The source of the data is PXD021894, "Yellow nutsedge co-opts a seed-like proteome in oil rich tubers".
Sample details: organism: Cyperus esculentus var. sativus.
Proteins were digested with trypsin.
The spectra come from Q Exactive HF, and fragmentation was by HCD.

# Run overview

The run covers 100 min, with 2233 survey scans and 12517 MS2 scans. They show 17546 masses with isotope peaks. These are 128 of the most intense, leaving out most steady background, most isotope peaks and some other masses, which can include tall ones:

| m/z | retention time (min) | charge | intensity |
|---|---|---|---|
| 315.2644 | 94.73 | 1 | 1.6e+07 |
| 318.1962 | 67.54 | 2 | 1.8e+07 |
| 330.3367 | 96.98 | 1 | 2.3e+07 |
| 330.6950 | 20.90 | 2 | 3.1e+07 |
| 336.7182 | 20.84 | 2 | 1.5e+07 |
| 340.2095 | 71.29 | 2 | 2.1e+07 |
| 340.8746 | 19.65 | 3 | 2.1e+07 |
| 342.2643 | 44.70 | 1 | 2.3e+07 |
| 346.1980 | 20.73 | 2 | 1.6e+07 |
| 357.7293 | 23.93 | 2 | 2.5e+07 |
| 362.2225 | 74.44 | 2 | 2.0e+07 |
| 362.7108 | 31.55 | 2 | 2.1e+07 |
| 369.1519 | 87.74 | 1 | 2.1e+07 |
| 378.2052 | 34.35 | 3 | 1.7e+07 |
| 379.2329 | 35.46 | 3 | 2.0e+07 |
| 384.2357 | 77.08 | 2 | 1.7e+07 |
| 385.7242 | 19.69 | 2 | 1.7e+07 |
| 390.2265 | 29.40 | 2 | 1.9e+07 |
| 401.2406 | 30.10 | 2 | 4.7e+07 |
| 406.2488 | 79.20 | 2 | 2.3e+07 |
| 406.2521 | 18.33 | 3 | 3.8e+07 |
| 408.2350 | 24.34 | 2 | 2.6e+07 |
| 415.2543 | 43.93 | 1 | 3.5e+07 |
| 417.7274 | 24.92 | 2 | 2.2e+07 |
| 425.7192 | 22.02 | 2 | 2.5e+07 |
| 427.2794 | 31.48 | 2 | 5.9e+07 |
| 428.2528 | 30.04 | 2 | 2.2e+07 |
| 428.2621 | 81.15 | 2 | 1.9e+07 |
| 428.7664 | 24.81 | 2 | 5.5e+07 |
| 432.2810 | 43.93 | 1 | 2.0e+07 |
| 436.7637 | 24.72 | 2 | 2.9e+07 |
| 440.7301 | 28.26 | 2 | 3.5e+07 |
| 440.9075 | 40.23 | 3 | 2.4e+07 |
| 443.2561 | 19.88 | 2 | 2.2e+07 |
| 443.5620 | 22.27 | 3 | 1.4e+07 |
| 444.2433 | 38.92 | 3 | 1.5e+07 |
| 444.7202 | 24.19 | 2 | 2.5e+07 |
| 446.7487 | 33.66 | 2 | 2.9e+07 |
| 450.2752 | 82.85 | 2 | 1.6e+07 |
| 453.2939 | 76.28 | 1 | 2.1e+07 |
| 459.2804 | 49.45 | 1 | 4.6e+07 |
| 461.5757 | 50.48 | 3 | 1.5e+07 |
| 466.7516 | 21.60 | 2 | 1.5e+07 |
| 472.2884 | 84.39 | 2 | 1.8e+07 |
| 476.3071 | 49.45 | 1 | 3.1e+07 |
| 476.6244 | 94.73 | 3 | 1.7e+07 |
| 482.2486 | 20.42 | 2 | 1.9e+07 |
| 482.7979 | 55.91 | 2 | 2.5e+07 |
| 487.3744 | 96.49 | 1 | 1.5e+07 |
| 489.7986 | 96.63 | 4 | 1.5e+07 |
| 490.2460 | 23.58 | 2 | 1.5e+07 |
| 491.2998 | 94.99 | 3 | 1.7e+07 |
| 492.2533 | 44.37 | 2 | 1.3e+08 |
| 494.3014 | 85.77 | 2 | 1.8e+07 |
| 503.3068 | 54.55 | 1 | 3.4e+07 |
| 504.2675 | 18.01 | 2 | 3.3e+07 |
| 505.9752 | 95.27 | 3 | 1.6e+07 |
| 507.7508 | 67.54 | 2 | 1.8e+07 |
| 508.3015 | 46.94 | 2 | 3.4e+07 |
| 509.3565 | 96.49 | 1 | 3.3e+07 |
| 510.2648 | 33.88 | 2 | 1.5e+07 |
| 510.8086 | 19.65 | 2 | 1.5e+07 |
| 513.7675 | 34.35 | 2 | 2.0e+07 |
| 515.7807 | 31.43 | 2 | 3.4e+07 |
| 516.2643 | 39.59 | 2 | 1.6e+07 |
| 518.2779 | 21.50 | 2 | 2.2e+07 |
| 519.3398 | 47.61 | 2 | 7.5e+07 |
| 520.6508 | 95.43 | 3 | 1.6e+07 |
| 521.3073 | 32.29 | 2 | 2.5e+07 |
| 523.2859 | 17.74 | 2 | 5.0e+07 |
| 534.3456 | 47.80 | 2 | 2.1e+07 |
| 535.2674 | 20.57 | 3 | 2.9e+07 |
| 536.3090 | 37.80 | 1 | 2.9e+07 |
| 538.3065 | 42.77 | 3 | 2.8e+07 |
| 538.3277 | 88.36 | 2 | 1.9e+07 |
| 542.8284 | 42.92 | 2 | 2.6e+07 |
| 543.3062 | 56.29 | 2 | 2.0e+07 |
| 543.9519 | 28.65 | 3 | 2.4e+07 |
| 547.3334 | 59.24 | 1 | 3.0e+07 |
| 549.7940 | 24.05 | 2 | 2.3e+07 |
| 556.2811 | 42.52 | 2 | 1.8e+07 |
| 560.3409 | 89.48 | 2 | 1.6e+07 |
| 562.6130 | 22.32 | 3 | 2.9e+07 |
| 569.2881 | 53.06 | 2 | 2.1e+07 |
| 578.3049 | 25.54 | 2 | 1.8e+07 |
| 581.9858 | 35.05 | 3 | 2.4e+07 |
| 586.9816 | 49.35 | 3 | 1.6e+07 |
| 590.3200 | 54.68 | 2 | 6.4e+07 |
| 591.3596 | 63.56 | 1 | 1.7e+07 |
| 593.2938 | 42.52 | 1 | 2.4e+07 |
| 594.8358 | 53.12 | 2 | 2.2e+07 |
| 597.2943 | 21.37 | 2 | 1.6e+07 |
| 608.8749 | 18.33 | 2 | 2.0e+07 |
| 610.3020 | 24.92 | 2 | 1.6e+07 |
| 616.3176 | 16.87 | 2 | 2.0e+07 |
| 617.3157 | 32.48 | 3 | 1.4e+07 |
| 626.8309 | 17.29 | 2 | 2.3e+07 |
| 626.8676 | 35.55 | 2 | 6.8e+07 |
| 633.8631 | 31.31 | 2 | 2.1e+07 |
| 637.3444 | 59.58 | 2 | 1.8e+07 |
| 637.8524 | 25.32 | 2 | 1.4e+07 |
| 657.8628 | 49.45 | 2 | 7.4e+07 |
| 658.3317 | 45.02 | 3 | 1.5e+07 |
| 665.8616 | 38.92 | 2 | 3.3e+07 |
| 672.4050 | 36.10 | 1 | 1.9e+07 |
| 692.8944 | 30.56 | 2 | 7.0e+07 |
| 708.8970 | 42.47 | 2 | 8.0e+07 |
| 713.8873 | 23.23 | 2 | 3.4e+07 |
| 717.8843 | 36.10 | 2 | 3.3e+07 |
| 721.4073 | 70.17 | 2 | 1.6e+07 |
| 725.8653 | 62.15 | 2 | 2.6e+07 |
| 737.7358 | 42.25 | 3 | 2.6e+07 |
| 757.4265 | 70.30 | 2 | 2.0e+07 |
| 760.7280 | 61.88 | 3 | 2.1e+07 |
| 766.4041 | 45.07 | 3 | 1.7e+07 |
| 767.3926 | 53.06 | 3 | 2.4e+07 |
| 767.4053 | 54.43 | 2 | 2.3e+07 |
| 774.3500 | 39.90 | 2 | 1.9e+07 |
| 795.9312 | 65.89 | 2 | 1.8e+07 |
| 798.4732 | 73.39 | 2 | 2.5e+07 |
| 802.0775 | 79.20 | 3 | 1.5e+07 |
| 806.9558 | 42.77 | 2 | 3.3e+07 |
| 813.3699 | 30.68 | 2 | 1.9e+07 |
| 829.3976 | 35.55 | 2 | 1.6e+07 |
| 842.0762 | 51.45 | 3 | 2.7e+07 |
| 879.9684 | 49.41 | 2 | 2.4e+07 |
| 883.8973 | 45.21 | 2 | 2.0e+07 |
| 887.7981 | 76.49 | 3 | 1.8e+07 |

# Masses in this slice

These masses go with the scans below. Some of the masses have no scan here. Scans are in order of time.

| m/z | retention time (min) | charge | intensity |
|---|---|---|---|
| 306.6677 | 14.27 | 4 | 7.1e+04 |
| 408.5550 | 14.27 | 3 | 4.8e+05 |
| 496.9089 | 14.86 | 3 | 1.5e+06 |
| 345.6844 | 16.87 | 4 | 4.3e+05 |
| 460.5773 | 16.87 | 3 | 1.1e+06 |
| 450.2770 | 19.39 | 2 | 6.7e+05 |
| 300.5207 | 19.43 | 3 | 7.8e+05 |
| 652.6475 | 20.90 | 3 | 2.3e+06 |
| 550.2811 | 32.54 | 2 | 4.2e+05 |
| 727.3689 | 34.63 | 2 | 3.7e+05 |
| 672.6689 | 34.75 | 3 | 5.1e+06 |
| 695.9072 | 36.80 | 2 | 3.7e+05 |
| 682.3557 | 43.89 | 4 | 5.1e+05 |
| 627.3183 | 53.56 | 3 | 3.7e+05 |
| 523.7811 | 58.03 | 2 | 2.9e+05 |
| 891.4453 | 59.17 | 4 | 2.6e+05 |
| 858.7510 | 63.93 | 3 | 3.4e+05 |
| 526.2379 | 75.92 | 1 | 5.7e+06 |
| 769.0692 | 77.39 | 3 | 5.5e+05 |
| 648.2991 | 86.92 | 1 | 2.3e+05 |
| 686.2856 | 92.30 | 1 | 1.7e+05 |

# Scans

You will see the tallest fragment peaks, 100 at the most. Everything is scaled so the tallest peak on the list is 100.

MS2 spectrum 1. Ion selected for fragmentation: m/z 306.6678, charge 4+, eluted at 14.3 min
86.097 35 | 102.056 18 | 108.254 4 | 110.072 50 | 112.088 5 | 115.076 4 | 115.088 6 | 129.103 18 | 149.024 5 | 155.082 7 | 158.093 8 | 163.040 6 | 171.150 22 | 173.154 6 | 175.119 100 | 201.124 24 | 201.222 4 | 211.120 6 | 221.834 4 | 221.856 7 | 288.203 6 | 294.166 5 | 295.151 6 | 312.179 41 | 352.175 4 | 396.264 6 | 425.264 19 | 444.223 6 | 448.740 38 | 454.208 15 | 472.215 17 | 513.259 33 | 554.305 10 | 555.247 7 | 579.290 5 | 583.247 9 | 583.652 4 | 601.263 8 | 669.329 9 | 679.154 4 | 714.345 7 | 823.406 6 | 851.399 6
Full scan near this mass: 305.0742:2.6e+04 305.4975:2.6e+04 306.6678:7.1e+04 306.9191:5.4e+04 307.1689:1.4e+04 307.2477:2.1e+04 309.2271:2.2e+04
Peptide: VVEARDELHR [secure]
Interpreted peaks:
  175.119 y1+
  312.179 y2+
  425.264 y3+
  554.305 y4+
  669.329 y5+
  448.740 y7++
  513.259 y8++
  158.093 y1-NH3+
  294.166 y2-H2O+
  295.151 y2-NH3+
  171.150 a2+
  472.215 internal EARD
  86.097 imm L/I
  102.056 imm E
  110.072 imm H
  112.088 imm R-NH3

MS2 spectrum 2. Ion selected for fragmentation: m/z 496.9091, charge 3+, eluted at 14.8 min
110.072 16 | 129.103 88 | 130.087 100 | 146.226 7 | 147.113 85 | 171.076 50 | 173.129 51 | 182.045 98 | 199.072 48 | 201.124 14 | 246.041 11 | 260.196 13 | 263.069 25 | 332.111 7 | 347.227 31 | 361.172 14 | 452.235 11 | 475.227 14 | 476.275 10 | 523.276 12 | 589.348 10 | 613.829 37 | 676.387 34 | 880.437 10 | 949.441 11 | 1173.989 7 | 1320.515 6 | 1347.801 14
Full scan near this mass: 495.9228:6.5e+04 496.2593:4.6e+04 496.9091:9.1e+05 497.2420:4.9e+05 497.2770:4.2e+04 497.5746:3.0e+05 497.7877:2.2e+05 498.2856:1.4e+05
Peptide: DM[+15.9949]AERGHSLESIK [secure]
Interpreted peaks:
  147.113 y1+
  260.196 y2+
  347.227 y3+
  476.275 y4+
  589.348 y5+
  676.387 y6+
  613.829 y11++
  263.069 b2+
  129.103 y1-H2O+
  130.087 y1-NH3+
  199.072 b2-CH4SO+
  949.441 b9-CH4SO+
  173.129 internal SL-CO
  201.124 internal SL
  110.072 imm H

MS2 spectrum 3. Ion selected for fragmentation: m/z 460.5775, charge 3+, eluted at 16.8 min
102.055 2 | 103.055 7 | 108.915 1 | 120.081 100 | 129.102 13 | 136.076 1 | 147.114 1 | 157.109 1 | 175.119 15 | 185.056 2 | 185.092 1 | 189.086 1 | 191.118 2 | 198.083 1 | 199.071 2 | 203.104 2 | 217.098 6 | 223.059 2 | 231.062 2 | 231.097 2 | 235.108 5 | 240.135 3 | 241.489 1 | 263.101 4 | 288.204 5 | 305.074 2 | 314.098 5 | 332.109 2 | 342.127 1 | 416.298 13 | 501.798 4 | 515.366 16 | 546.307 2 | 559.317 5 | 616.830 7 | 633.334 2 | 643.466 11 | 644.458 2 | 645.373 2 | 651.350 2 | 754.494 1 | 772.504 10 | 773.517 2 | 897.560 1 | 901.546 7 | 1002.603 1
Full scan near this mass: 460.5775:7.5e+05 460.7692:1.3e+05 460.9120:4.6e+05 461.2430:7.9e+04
Peptide: FDDTEEKVKLR [secure]
Interpreted peaks:
  175.119 y1+
  288.204 y2+
  416.298 y3+
  515.366 y4+
  643.466 y5+
  772.504 y6+
  901.546 y7+
  1002.603 y8+
  501.798 y8++
  559.317 y9++
  616.830 y10++
  263.101 b2+
  157.109 y1-H2O+
  754.494 y6-H2O+
  235.108 a2+
  203.104 internal TE-CO
  231.062 internal DD
  231.097 internal TE
  314.098 internal DDT-H2O
  332.109 internal DDT
  102.055 imm E
  120.081 imm F

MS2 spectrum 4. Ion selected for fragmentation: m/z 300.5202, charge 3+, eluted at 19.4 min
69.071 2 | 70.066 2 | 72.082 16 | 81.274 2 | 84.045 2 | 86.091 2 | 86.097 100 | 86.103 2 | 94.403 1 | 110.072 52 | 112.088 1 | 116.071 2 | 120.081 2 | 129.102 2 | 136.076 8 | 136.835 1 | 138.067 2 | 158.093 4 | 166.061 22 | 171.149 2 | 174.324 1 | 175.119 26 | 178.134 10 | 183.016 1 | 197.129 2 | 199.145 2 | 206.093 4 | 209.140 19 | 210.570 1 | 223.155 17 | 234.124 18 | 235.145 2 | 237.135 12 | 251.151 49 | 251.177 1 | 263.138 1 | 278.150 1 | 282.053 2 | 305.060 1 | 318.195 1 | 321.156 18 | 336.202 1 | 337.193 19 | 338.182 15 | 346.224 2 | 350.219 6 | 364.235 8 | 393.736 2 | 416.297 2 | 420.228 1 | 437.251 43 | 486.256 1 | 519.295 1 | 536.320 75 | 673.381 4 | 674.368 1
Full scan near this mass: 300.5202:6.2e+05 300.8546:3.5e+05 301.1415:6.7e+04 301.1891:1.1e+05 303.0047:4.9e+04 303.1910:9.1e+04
Peptide: LLHVVYR [secure]
Interpreted peaks:
  175.119 y1+
  338.182 y2+
  437.251 y3+
  536.320 y4+
  673.381 y5+
  337.193 y5++
  393.736 y6++
  364.235 b3+
  158.093 y1-NH3+
  321.156 y2-NH3+
  420.228 y3-NH3+
  519.295 y4-NH3+
  346.224 b3-H2O+
  171.149 internal VV-CO
  199.145 internal VV
  209.140 internal HV-CO
  223.155 internal LH-CO
  235.145 internal VY-CO
  237.135 internal HV
  251.151 internal LH
  263.138 internal VY
  336.202 internal HVV
  350.219 internal LHV
  72.082 imm V
  86.097 imm L/I
  110.072 imm H
  112.088 imm R-NH3
  136.076 imm Y

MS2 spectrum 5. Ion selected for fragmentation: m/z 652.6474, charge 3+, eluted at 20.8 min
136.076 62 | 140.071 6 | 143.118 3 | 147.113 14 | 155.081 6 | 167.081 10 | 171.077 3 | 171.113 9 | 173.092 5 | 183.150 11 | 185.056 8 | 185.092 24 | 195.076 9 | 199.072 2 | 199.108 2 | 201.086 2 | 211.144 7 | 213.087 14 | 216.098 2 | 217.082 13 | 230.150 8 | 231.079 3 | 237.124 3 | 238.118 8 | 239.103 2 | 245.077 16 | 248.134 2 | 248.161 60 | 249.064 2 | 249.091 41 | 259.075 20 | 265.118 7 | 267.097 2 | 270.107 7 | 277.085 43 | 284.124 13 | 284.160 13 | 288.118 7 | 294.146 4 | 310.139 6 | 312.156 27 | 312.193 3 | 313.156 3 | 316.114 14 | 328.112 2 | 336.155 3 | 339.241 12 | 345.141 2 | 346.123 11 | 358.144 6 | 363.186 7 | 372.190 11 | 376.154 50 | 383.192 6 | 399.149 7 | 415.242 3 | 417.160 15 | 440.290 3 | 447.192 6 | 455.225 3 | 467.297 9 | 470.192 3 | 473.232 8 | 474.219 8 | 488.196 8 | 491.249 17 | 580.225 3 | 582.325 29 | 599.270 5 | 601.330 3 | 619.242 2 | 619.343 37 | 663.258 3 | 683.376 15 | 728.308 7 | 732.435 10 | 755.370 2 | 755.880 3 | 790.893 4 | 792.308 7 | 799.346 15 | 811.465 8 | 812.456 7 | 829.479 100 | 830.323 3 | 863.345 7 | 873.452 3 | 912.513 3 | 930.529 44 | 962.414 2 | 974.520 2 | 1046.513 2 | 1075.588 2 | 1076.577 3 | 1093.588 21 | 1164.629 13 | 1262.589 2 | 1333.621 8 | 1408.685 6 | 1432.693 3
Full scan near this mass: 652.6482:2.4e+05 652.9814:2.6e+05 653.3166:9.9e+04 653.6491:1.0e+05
Peptide: M[+15.9949]EVATDESFTPIKQDTK [secure]
Interpreted peaks:
  147.113 y1+
  248.161 y2+
  363.186 y3+
  491.249 y4+
  619.343 y5+
  732.435 y6+
  829.479 y7+
  415.242 y7++
  930.529 y8+
  1164.629 y10+
  1408.685 y12+
  755.370 y13++
  790.893 y14++
  277.085 b2+
  376.154 b3+
  447.192 b4+
  663.258 b6+
  792.308 b7+
  230.150 y2-H2O+
  173.092 y3-H2O++
  473.232 y4-H2O+
  474.219 y4-NH3+
  237.124 y4-H2O++
  601.330 y5-H2O+
  811.465 y7-H2O+
  812.456 y7-NH3+
  912.513 y8-H2O+
  213.087 b2-CH4SO+
  259.075 b2-H2O+
  312.156 b3-CH4SO+
  358.144 b3-H2O+
  383.192 b4-CH4SO+
  599.270 b6-CH4SO+
  728.308 b7-CH4SO+
  962.414 b9-CH4SO+
  249.091 a2+
  143.118 internal VA-CO
  171.113 internal VA
  183.150 internal PI-CO
  199.072 internal TD-H2O
  199.108 internal TP
  211.144 internal PI
  217.082 internal TD
  245.077 internal DE
  270.107 internal ATD-H2O
  288.118 internal ATD
  312.193 internal TPI
  328.112 internal TDE-H2O
  336.155 internal SFT
  339.241 internal PIK
  345.141 internal QDT
  346.123 internal TDE
  372.190 internal KQD
  417.160 internal ATDE
  440.290 internal TPIK
  467.297 internal PIKQ
  582.325 internal PIKQD
  683.376 internal PIKQDT

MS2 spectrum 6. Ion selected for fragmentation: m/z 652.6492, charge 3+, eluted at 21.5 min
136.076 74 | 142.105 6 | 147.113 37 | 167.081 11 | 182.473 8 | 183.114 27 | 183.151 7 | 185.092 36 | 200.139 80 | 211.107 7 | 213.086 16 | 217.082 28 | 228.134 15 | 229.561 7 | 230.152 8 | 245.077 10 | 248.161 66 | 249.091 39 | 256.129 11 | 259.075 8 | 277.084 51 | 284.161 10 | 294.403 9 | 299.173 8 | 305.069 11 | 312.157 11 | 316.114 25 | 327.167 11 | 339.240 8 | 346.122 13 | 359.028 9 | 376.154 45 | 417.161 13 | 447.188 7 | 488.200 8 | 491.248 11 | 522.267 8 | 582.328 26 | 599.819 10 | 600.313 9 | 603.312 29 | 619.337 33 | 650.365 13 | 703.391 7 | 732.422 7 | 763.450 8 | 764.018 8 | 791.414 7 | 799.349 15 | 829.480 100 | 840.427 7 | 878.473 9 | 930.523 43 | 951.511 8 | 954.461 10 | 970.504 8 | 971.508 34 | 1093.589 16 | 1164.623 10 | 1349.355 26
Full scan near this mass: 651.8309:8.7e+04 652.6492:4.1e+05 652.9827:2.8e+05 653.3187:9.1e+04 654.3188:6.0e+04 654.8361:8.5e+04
Same precursor as scan 5. Shared peaks include scan 5's y1+, y2+, y4+, y5+, y6+, y7+, y8+ and y10+.
Peptide: M[+15.9949]EVATDESFTPIKQDTK [secure]
Interpreted peaks:
  147.113 y1+
  248.161 y2+
  491.248 y4+
  619.337 y5+
  732.422 y6+
  829.480 y7+
  930.523 y8+
  1164.623 y10+
  840.427 y15++
  277.084 b2+
  376.154 b3+
  447.188 b4+
  230.152 y2-H2O+
  213.086 b2-CH4SO+
  259.075 b2-H2O+
  312.157 b3-CH4SO+
  249.091 a2+
  339.240 internal PIK
  346.122 internal TDE
  417.161 internal ATDE

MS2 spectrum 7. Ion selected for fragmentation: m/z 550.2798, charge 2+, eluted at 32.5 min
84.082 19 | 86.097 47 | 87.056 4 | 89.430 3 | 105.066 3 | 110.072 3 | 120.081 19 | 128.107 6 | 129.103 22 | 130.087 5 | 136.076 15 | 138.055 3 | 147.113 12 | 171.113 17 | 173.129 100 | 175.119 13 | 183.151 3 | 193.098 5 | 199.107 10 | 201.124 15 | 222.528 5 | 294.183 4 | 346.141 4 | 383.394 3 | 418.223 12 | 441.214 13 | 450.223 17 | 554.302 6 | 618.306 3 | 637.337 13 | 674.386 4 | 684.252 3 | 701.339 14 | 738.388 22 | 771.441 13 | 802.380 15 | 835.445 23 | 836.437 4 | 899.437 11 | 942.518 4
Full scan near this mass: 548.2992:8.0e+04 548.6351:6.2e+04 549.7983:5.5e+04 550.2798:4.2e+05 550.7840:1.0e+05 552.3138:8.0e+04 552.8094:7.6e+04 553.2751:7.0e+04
Peptide: SIPTM[+15.9949]M[+15.9949]IFK [secure]
Interpreted peaks:
  147.113 y1+
  294.183 y2+
  554.302 y4+
  701.339 y5+
  802.380 y6+
  899.437 y7+
  450.223 y7++
  201.124 b2+
  129.103 y1-H2O+
  130.087 y1-NH3+
  637.337 y5-CH4SO+
  738.388 y6-CH4SO+
  835.445 y7-CH4SO+
  418.223 y7-CH4SO++
  441.214 y7-H2O++
  173.129 a2+
  171.113 internal PT-CO
  199.107 internal PT
  346.141 internal PTM[+15.9949]
  84.082 imm K-NH3
  86.097 imm L/I
  120.081 imm F

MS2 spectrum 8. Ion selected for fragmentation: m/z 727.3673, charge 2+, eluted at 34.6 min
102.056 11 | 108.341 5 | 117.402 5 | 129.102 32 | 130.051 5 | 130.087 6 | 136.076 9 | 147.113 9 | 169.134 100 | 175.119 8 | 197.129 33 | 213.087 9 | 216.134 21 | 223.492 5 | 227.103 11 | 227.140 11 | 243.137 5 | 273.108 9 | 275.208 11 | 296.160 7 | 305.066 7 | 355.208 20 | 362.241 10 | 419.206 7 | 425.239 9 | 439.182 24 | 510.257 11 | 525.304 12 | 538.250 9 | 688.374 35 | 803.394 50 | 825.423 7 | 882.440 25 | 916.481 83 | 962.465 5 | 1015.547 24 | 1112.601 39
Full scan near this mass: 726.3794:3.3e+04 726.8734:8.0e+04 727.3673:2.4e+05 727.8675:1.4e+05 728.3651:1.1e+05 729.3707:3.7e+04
Peptide: [-17.0265]-QTEPVIDYYSKK [secure]
Interpreted peaks:
  147.113 y1+
  275.208 y2+
  362.241 y3+
  525.304 y4+
  688.374 y5+
  803.394 y6+
  916.481 y7+
  1015.547 y8+
  1112.601 y9+
  213.087 b2+
  439.182 b4+
  538.250 b5+
  129.102 y1-H2O+
  130.087 y1-NH3+
  510.257 a5+
  169.134 internal PV-CO
  197.129 internal PV
  216.134 internal SK
  227.103 internal EP
  425.239 internal PVID
  102.056 imm E
  136.076 imm Y

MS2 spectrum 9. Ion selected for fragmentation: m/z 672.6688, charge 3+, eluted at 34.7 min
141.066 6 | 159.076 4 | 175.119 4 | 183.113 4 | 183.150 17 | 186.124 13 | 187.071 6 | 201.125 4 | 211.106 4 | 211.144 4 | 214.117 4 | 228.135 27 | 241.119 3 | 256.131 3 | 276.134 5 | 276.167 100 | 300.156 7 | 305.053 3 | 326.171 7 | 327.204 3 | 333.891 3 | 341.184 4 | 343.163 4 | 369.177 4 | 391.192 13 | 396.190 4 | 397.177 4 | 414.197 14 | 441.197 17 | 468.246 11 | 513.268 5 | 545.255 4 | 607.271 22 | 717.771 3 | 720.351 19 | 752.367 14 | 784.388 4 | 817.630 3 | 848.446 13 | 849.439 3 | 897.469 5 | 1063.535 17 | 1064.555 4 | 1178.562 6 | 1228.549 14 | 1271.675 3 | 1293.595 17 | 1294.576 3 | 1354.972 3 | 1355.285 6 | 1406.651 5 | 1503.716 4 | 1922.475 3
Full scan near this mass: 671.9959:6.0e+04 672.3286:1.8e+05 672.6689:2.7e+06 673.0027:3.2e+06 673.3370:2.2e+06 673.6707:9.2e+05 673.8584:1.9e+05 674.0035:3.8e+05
Peptide: ADLNVPLDDSQKITDDTR [secure]
Interpreted peaks:
  175.119 y1+
  276.167 y2+
  391.192 y3+
  607.271 y5+
  720.351 y6+
  848.446 y7+
  1063.535 y9+
  1178.562 y10+
  1293.595 y11+
  1503.716 y13+
  752.367 y13++
  187.071 b2+
  300.156 b3+
  414.197 b4+
  513.268 b5+
  396.190 b4-H2O+
  397.177 b4-NH3+
  159.076 a2+
  183.150 internal PL-CO
  186.124 internal NV-CO
  211.144 internal PL
  214.117 internal NV
  228.135 internal LN
  326.171 internal PLD
  327.204 internal LNV
  343.163 internal DLN
  441.197 internal PLDD

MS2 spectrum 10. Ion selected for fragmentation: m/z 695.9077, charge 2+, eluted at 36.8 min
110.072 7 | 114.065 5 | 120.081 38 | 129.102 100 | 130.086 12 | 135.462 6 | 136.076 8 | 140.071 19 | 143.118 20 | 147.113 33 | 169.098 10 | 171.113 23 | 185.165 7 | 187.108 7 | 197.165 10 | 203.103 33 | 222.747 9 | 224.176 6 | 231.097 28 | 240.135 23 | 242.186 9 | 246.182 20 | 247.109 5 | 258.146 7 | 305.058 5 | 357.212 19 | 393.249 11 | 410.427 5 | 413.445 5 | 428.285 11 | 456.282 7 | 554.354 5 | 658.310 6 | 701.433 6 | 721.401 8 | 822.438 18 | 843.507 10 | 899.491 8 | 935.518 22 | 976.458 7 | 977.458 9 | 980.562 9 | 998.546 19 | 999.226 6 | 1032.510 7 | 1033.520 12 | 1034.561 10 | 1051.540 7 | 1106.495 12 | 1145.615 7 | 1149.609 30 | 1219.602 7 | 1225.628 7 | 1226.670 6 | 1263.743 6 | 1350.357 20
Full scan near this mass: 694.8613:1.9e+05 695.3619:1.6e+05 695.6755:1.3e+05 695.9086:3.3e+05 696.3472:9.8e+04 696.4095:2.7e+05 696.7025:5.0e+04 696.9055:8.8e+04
Peptide: KLDVLSNEVFVK [probable]
Interpreted peaks:
  147.113 y1+
  246.182 y2+
  393.249 y3+
  822.438 y7+
  935.518 y8+
  1149.609 y10+
  242.186 b2+
  357.212 b3+
  456.282 b4+
  899.491 b8+
  998.546 b9+
  1145.615 b10+
  129.102 y1-H2O+
  130.086 y1-NH3+
  224.176 b2-H2O+
  1226.670 b11-H2O+
  428.285 a4+
  120.081 imm F

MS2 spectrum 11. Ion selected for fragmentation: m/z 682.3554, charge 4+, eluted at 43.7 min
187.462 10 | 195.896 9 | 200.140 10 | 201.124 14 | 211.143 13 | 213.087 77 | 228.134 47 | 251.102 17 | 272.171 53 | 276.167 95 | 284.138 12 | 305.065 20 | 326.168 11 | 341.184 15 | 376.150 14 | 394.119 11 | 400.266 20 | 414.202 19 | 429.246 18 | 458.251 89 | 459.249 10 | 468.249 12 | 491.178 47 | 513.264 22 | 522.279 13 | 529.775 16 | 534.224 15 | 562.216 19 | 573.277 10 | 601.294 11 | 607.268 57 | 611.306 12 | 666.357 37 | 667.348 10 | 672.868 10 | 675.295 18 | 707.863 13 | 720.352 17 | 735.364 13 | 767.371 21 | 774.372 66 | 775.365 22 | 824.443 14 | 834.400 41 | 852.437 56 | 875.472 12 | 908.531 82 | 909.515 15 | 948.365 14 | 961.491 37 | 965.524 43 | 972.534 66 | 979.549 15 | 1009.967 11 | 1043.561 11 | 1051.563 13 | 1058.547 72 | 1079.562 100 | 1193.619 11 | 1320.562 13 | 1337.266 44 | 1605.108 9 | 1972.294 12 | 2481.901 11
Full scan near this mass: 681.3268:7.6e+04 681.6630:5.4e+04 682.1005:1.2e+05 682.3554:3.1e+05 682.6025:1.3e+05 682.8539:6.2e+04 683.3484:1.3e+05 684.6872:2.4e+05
Peptide: TAVSHGLWLNIPDYDAPTQM[+15.9949]VKPR selected as M+1 [probable]
Interpreted peaks:
  272.171 y2+
  400.266 y3+
  875.472 y7+
  972.534 y8+
  1043.561 y9+
  522.279 y9++
  767.371 y13++
  666.357 b7+
  852.437 b8+
  965.524 b9+
  1079.562 b10+
  908.531 y8-CH4SO+
  341.184 b4-H2O+
  824.443 a8+
  1051.563 a10+
  326.168 internal IPD
  376.150 internal PDY
  491.178 internal PDYD
  562.216 internal PDYDA

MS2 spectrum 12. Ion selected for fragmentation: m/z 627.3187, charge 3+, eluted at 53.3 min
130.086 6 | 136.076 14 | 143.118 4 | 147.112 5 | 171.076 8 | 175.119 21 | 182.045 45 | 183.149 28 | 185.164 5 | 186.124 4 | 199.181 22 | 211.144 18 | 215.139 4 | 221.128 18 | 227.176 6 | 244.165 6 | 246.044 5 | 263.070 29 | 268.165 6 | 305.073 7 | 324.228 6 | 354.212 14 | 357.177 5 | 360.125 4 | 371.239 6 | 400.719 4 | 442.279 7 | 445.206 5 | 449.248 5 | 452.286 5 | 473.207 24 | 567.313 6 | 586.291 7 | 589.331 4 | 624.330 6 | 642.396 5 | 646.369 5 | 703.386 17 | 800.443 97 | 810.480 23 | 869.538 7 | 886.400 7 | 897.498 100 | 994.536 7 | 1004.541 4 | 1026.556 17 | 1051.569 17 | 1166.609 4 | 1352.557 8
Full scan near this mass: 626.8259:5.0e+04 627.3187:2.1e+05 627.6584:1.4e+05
Peptide: DM[+15.9949]PLLQDGPPPGGFAPVR [secure]
Interpreted peaks:
  175.119 y1+
  371.239 y3+
  186.124 y3++
  442.279 y4+
  646.369 y6+
  703.386 y7+
  800.443 y8+
  400.719 y8++
  897.498 y9+
  449.248 y9++
  994.536 y10+
  1051.569 y11+
  1166.609 y12+
  263.070 b2+
  360.125 b3+
  473.207 b4+
  586.291 b5+
  886.400 b8+
  354.212 y3-NH3+
  183.149 internal PL-CO
  199.181 internal LL-CO
  211.144 internal PL
  227.176 internal LL
  268.165 internal APV
  324.228 internal PLL
  357.177 internal LQD
  452.286 internal PLLQ
  567.313 internal PLLQD

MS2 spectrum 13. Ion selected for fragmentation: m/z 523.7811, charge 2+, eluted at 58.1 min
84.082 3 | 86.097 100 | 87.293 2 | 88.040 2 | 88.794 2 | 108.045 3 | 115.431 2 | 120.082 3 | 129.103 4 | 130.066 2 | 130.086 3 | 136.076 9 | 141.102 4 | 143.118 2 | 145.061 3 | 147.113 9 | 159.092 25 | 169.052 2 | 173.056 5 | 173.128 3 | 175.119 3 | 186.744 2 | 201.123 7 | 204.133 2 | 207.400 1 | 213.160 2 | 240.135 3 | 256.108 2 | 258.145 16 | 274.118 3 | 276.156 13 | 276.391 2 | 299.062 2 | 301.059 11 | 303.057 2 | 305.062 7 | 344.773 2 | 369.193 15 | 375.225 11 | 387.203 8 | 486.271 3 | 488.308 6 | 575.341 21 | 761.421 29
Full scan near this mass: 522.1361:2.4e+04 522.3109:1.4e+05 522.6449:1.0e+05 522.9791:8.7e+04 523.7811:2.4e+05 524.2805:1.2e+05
Peptide: not identified

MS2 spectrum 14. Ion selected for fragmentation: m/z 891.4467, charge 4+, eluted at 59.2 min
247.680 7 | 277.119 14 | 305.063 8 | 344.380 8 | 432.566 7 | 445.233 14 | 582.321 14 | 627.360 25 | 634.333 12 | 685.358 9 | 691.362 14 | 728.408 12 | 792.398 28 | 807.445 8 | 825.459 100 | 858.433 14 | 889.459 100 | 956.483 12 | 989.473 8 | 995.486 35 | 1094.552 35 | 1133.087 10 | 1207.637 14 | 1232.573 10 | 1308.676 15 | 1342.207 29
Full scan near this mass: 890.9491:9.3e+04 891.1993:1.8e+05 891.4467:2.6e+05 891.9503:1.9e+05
Peptide: KAQVEEFYVITWTSPKEQVFEMPTGGAAIM[+15.9949]R selected as M+3 [favoured] or KAQVEEFYVITWTSPKEQ[+0.9840]VFEMPTGGAAIM[+15.9949]R selected as M+2 [outside chance]
Interpreted peaks, taking the likeliest candidate:
  634.333 y6+
  691.362 y7+
  792.398 y8+
  889.459 y9+
  445.233 y9++
  685.358 b6+
  995.486 b8+
  1094.552 b9+
  1207.637 b10+
  1308.676 b11+
  627.360 y7-CH4SO+
  728.408 y8-CH4SO+
  825.459 y9-CH4SO+
  277.119 internal EF

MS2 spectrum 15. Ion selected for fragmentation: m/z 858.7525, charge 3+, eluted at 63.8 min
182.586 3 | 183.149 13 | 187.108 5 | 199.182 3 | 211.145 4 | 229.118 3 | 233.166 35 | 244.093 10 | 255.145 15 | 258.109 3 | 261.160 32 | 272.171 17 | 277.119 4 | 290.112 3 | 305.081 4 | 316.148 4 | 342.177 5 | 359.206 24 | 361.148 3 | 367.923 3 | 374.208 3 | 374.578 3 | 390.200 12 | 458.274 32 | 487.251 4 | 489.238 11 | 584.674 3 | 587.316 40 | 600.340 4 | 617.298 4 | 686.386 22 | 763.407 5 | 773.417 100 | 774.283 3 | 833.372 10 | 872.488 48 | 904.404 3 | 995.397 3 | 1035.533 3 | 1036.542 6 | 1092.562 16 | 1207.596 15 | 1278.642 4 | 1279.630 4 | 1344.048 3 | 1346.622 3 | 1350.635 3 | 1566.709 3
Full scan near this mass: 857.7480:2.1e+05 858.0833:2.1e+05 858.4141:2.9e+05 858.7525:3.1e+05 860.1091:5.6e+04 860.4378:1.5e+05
Peptide: LFEPIYDQTEGADGYVSVEVSPR selected as M+3 [secure]
Interpreted peaks:
  272.171 y2+
  359.206 y3+
  458.274 y4+
  587.316 y5+
  686.386 y6+
  773.417 y7+
  872.488 y8+
  1035.533 y9+
  1092.562 y10+
  1207.596 y11+
  1278.642 y12+
  261.160 b2+
  390.200 b3+
  487.251 b4+
  600.340 b5+
  763.407 b6+
  255.145 y2-NH3+
  342.177 y3-NH3+
  1346.622 b12-H2O+
  233.166 a2+
  183.149 internal PI-CO
  187.108 internal VS
  211.145 internal PI
  229.118 internal VE
  244.093 internal DQ
  258.109 internal EGA
  277.119 internal FE
  374.208 internal PIY
  489.238 internal PIYD
  617.298 internal PIYDQ
  1036.542 y9+ isotope

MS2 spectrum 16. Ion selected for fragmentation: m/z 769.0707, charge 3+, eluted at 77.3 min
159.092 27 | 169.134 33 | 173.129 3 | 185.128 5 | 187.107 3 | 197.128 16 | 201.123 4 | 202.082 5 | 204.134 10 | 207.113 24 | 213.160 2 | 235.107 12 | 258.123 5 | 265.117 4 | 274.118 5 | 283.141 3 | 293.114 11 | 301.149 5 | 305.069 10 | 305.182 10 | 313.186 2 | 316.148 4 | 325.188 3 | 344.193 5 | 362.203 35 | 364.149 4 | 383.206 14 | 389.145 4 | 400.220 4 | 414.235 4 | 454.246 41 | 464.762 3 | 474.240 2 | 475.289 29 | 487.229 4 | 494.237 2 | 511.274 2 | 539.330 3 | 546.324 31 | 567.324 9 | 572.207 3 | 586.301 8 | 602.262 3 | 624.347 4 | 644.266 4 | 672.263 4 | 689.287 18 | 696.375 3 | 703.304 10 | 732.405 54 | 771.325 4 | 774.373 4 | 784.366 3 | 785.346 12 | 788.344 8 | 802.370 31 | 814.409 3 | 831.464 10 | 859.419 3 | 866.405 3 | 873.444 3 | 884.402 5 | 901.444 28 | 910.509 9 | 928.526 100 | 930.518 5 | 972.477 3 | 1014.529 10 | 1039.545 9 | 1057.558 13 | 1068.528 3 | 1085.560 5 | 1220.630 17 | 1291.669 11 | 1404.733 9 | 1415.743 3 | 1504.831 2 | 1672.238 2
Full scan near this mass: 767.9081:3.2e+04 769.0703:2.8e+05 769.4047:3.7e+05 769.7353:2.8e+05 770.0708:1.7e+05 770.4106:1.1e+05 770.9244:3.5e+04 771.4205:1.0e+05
Peptide: VTN[+0.9840]WSNVVIAYEPVWAIGTGK [probable]
Interpreted peaks:
  204.134 y2+
  305.182 y3+
  362.203 y4+
  475.289 y5+
  546.324 y6+
  732.405 y7+
  831.464 y8+
  928.526 y9+
  464.762 y9++
  1057.558 y10+
  1220.630 y11+
  1291.669 y12+
  1404.733 y13+
  201.123 b2+
  316.148 b3+
  703.304 b6+
  802.370 b7+
  901.444 b8+
  1014.529 b9+
  1085.560 b10+
  187.107 y2-NH3+
  344.193 y4-H2O+
  910.509 y9-H2O+
  1039.545 y10-H2O+
  784.366 b7-H2O+
  785.346 b7-NH3+
  884.402 b8-NH3+
  1068.528 b10-NH3+
  173.129 a2+
  774.373 a7+
  873.444 a8+
  169.134 internal PV-CO
  185.128 internal IA
  197.128 internal PV
  202.082 internal SN
  207.113 internal AY-CO
  213.160 internal VI
  235.107 internal AY
  258.123 internal WA
  265.117 internal YE-CO
  274.118 internal WS
  283.141 internal SNV-H2O
  293.114 internal YE
  301.149 internal SNV
  313.186 internal NVV
  364.149 internal AYE
  383.206 internal PVW
  389.145 internal N[+0.9840]WS
  400.220 internal SNVV
  454.246 internal PVWA
  487.229 internal WSNV
  624.347 internal PVWAIG
  159.092 imm W

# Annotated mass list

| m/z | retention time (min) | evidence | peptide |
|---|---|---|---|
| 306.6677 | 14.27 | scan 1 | VVEARDELHR |
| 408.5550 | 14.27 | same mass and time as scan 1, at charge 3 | VVEARDELHR |
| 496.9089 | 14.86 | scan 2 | DM[+15.9949]AERGHSLESIK |
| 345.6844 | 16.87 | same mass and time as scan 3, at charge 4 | FDDTEEKVKLR |
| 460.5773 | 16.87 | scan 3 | FDDTEEKVKLR |
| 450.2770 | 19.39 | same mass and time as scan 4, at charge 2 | LLHVVYR |
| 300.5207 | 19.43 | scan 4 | LLHVVYR |
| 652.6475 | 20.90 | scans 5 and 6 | M[+15.9949]EVATDESFTPIKQDTK |
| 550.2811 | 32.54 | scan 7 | SIPTM[+15.9949]M[+15.9949]IFK |
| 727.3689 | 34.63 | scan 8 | [-17.0265]-QTEPVIDYYSKK |
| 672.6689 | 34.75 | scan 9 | ADLNVPLDDSQKITDDTR |
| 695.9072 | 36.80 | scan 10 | KLDVLSNEVFVK |
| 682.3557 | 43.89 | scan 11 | TAVSHGLWLNIPDYDAPTQM[+15.9949]VKPR selected as M+1 |
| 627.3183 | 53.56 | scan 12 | DM[+15.9949]PLLQDGPPPGGFAPVR |
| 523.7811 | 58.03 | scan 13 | unknown |
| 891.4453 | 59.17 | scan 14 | KAQVEEFYVITWTSPKEQVFEMPTGGAAIM[+15.9949]R selected as M+3 (uncertain) |
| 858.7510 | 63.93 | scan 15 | LFEPIYDQTEGADGYVSVEVSPR selected as M+3 |
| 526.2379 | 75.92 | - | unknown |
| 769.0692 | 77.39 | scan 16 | VTN[+0.9840]WSNVVIAYEPVWAIGTGK |
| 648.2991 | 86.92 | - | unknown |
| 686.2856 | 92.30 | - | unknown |